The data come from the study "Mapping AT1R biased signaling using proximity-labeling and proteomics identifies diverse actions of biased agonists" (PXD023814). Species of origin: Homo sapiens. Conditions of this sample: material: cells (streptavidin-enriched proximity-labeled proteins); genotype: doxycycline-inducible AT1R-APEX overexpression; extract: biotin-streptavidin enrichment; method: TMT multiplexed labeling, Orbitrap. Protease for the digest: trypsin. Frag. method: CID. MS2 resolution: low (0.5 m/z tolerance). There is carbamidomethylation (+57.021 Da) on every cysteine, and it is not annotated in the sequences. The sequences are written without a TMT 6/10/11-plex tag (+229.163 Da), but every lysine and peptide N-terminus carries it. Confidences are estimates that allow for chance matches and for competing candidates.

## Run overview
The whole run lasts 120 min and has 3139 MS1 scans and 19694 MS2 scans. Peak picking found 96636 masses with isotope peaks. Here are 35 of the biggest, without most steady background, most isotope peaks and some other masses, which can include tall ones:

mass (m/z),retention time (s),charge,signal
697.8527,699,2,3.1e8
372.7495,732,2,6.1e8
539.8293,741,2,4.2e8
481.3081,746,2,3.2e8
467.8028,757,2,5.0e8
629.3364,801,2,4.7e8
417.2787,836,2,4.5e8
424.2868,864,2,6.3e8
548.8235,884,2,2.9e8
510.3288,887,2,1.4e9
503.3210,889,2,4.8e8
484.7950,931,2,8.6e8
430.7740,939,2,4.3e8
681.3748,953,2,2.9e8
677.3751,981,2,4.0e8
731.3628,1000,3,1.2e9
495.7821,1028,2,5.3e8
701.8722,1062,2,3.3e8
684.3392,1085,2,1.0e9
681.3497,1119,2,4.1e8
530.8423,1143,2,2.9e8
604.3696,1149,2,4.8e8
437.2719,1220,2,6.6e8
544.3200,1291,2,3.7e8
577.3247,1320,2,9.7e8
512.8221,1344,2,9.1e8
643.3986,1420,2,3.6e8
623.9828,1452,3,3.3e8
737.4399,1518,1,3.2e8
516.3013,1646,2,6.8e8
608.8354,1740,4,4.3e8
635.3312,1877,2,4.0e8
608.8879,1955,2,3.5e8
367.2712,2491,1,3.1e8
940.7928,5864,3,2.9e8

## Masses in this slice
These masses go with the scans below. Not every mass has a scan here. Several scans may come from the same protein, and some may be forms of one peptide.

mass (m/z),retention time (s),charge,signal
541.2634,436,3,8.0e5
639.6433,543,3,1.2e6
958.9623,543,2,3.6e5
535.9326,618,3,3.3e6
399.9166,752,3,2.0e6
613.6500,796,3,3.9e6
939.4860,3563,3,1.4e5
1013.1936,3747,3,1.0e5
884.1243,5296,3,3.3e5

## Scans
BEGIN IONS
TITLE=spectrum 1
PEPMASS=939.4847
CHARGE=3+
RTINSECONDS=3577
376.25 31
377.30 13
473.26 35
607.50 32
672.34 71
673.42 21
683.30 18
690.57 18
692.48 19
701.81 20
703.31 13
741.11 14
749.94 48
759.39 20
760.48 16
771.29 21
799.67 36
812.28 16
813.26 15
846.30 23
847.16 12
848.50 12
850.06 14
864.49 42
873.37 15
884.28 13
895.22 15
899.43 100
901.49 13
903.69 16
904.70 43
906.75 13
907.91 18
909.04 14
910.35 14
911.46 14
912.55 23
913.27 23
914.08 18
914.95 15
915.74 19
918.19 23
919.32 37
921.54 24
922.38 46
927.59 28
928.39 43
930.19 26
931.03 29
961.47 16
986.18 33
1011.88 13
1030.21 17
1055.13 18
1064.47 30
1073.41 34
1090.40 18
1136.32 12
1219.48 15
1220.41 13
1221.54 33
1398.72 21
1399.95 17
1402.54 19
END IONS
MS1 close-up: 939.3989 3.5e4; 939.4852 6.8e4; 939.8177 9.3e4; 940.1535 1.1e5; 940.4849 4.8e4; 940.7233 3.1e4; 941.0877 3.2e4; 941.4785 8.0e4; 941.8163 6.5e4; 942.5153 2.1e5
Fragment annotation:
376.25: y1 +K
672.34: y4 +PAQ
759.39: y5 +S
846.30: y6 +S
961.47: y7 +D
1090.40: y8 +E
1219.48: y9 +E
903.69: y15(2+)
607.50: b9(2+)
692.48: b11(2+) +LG
749.94: b12(2+) +D
799.67: b13(2+) +V
928.39: b15(2+) +EE
986.18: b16(2+) +D
1073.41: b18(2+) +SS
1221.54: b21(2+) +PAQ
683.30: b11-H2O(2+)
673.42: y4 iso1
847.16: y6 iso1
1220.41: y9 iso1
Best candidate: FPISSHLSDLGDVEEDSSPAQK, probability 99%

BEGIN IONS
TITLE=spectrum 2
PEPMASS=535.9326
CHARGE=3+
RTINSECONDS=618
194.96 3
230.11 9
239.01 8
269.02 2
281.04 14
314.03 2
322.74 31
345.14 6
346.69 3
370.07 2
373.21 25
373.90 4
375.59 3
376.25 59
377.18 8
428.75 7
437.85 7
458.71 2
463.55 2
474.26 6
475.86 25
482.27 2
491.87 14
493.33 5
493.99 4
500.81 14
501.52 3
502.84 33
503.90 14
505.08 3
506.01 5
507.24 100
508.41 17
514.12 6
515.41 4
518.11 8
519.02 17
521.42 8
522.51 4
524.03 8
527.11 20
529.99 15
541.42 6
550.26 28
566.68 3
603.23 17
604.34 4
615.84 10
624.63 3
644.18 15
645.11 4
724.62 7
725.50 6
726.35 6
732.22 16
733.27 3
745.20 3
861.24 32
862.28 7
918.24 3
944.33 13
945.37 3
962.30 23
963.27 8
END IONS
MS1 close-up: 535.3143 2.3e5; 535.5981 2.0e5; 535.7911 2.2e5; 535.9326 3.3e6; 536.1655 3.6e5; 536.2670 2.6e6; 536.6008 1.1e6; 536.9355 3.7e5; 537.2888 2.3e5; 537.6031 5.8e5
Fragment annotation:
376.25: y1 +K
507.24: y2 +M
644.18: y3 +H
322.74: y3(2+)
373.21: y4(2+) +T
437.85: y5(2+) +E
566.68: y7(2+) +EE
345.14: b1 +D
474.26: b2 +E
603.23: b3 +E
732.22: b4 +E
861.24: b5 +E
962.30: b6 +T
550.26: b7(2+) +H
615.84: b8(2+) +M
944.33: b6-H2O
529.99: p-H2O(3+)
377.18: y1 iso1
508.41: y2 iso1
604.34: b3 iso1
645.11: y3 iso1
733.27: b4 iso1
862.28: b5 iso1
945.37: b6-H2O iso1
963.27: b6 iso1
Best candidate: DEEEETHMK, probability 99%

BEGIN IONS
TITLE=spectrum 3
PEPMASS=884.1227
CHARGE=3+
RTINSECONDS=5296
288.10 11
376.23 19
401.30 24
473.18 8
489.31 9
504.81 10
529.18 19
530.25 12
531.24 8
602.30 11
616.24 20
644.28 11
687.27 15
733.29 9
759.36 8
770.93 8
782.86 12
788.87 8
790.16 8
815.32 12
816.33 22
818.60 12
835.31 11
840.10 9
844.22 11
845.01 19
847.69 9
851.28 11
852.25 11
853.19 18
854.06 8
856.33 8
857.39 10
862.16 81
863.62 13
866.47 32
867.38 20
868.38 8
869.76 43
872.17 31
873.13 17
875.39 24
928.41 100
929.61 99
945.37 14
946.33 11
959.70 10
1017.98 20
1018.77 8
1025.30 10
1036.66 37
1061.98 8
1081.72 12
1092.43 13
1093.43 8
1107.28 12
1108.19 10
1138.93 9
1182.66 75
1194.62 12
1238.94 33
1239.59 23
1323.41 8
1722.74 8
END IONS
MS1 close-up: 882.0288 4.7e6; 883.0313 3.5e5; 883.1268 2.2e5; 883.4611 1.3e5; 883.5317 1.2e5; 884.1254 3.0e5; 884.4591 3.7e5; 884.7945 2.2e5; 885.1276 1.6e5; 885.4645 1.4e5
Fragment annotation:
288.10: y2 +LR
401.30: y3 +L
529.18: y4 +Q
616.24: y5 +S
687.27: y6 +A
816.33: y7 +E
945.37: y8 +E
473.18: y8(2+)
1092.43: y9 +F
1722.74: y15
862.16: y15(2+)
644.28: b4
815.32: b6 +NG
928.41: b7 +I
1017.98: b17(2+)
1061.98: b18(2+) +S
1238.94: b21(2+) +QLL
770.93: b13-H2O(2+)
1093.43: y9 iso1
Best candidate: VMAINGIPTEDSTFEEASQLLR, probability 99%

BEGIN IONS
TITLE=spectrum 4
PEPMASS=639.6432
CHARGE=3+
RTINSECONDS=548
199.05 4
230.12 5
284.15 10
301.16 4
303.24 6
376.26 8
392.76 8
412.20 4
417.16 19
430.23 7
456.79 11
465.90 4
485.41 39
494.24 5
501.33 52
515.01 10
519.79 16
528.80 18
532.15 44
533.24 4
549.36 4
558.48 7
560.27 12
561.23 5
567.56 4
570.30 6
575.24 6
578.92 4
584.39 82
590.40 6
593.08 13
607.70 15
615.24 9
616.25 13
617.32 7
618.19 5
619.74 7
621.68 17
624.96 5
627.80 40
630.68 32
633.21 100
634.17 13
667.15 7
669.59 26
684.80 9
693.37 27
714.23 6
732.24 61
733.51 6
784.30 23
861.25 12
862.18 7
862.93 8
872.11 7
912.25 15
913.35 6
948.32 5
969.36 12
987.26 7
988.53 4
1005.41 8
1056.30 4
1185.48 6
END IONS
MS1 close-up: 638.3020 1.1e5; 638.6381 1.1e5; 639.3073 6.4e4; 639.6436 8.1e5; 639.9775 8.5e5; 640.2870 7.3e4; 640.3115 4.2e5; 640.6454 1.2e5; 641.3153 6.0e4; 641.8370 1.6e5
Fragment annotation:
417.16: y3 +NQR
532.15: y4 +D
633.21: y5 +T
732.24: y6 +V
861.25: y7 +E
948.32: y8 +S
1005.41: y9 +G
301.16: b1 +A
430.23: b2 +E
501.33: b3 +A
784.30: b6 +PAD
392.76: b6(2+)
912.25: b7 +Q
456.79: b7(2+)
969.36: b8 +G
485.41: b8(2+)
1056.30: b9 +S
528.80: b9(2+)
1185.48: b10 +E
593.08: b10(2+)
693.37: b12(2+) +VT
615.24: y5-H2O
714.23: y6-H2O
494.24: y9-H2O(2+)
412.20: b2-H2O
519.79: b9-H2O(2+)
584.39: b10-H2O(2+)
862.93: b15-H2O(2+)
570.30: a4
684.80: b12-H2O(2+) or b12-NH3(2+)
533.24: y4 iso1
634.17: y5 iso1
862.18: y7 iso1
913.35: b7 iso1
Best candidate: AEAPADQGSEVTDNQR, probability 99%

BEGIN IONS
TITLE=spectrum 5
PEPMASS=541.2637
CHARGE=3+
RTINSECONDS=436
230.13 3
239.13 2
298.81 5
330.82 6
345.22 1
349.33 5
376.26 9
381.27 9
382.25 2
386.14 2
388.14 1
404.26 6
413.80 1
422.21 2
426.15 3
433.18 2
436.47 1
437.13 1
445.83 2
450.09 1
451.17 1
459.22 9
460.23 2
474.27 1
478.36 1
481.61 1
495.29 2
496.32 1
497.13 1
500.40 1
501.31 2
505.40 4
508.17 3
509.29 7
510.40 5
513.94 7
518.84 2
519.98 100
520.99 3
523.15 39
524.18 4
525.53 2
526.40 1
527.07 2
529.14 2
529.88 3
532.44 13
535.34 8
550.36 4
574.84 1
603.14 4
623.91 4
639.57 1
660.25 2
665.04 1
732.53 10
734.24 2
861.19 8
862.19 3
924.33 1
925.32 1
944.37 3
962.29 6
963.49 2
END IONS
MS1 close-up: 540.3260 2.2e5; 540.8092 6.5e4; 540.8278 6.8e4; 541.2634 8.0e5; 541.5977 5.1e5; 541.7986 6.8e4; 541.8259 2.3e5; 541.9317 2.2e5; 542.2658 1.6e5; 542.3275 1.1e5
Relative to scan 2, the neutral mass is about 15.99 Da heavier. Recurring here: scan 2's b3, b5, b6, b7(2+) and y1. Shifted by that mass, divided by the ion's charge: that scan's b8(2+) to 623.91, y2 to 523.15, y3(2+) to 330.82, y4(2+) to 381.27, y5(2+) to 445.83.
Fragment annotation:
376.26: y1 +K
523.15: y2 +M[Oxidation]
330.82: y3(2+) +H
381.27: y4(2+) +T
445.83: y5(2+) +E
603.14: b3 +DEE
861.19: b5 +EE
962.29: b6 +T
550.36: b7(2+) +H
623.91: b8(2+) +M[Oxidation]
422.21: b5-H2O(2+)
944.37: b6-H2O
535.34: p-H2O(3+)
524.18: y2 iso1
862.19: b5 iso1
963.49: b6 iso1
Best candidate: DEEEETHM[Oxidation]K, probability 99%

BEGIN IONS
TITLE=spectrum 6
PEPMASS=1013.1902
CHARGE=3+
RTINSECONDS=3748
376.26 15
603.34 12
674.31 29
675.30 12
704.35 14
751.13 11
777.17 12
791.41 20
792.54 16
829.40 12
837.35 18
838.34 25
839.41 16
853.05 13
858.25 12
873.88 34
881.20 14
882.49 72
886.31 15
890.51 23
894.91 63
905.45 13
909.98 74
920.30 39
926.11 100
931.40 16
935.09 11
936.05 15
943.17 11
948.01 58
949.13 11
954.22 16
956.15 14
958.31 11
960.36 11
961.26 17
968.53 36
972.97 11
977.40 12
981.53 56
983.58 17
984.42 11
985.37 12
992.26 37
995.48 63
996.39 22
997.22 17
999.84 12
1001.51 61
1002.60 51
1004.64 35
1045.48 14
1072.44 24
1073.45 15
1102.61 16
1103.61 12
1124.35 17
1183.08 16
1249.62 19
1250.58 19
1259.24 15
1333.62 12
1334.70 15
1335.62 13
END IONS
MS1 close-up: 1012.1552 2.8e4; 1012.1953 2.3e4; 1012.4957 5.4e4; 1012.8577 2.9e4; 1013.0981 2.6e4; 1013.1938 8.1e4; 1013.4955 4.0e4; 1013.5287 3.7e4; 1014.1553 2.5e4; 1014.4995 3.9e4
Fragment annotation:
376.26: y1 +K
603.34: y3 +VQ
704.35: y4 +T
791.41: y5 +S
1001.51: y7 +PI
1102.61: y8 +T
1249.62: y9 +F
909.98: y14(2+)
983.58: y15(2+) +F
674.31: b4
1072.44: b8
1334.70: b10 +FN[Deamidated]
837.35: b13(2+) +HSD
894.91: b14(2+) +D
968.53: b15(2+) +F
675.30: b4 iso1
1073.45: b8 iso1
1103.61: y8 iso1
1335.62: b10 iso1
Best candidate: TLTEPSVDFN[Deamidated]HSDDFTPISTVQK, probability 75%

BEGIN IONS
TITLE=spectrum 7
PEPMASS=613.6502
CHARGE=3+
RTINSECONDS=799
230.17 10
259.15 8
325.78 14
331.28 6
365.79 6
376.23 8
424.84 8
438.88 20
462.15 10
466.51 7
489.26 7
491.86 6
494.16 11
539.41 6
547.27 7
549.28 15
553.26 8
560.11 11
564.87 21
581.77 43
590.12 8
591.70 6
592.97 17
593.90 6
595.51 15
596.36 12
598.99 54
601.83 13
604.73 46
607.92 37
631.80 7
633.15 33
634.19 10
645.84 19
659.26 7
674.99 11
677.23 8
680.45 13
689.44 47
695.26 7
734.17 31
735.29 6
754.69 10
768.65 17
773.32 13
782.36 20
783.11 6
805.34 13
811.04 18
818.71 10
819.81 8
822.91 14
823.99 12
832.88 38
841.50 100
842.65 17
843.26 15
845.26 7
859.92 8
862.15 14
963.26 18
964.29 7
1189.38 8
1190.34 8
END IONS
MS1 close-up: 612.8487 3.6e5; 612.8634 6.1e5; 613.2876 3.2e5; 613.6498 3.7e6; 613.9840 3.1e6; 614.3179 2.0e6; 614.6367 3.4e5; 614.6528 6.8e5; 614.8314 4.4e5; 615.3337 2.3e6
Fragment annotation:
462.15: y3 +WTR
549.28: y4 +S
677.23: y5 +Q
734.17: y6 +G
862.15: y7 +Q
963.26: y8 +T
1189.38: y10 +PE
595.51: y10(2+)
754.69: y12(2+) +YR
331.28: b1 +T
494.16: b2 +Y
325.78: b3(2+) +R
438.88: b5(2+) +PE
489.26: b6(2+) +T
553.26: b7(2+) +Q
581.77: b8(2+) +G
645.84: b9(2+) +Q
689.44: b10(2+) +S
782.36: b11(2+) +W
832.88: b12(2+) +T
659.26: y5-H2O
845.26: y7-NH3
633.15: b3-NH3
680.45: b10-H2O(2+)
773.32: b11-H2O(2+)
607.92: p-H2O(3+)
634.19: b3-NH3 iso1
735.29: y6 iso1
964.29: y8 iso1
Best candidate: TYRPETQGQSWTR, probability 99%

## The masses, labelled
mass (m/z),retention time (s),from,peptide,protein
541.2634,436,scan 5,DEEEETHM[Oxidation]K,DBN1
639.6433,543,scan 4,AEAPADQGSEVTDNQR,CCDC8
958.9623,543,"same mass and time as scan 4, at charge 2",AEAPADQGSEVTDNQR,CCDC8
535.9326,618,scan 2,DEEEETHMK,DBN1
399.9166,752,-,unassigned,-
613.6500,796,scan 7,TYRPETQGQSWTR,USP6NL
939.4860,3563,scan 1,FPISSHLSDLGDVEEDSSPAQK,GRIP1
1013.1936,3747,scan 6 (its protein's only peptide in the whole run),TLTEPSVDFN[Deamidated]HSDDFTPISTVQK (uncertain),"RICTOR, if the peptide is right (rests on one peptide)"
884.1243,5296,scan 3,VMAINGIPTEDSTFEEASQLLR,GRIP1

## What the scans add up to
- Scans 1 and 3: 2 peptides of Glutamate receptor-interacting protein 1 (GRIP1, Q9Y3R0). These scans cover residues 524-545 and 766-787 of its 1128 residues.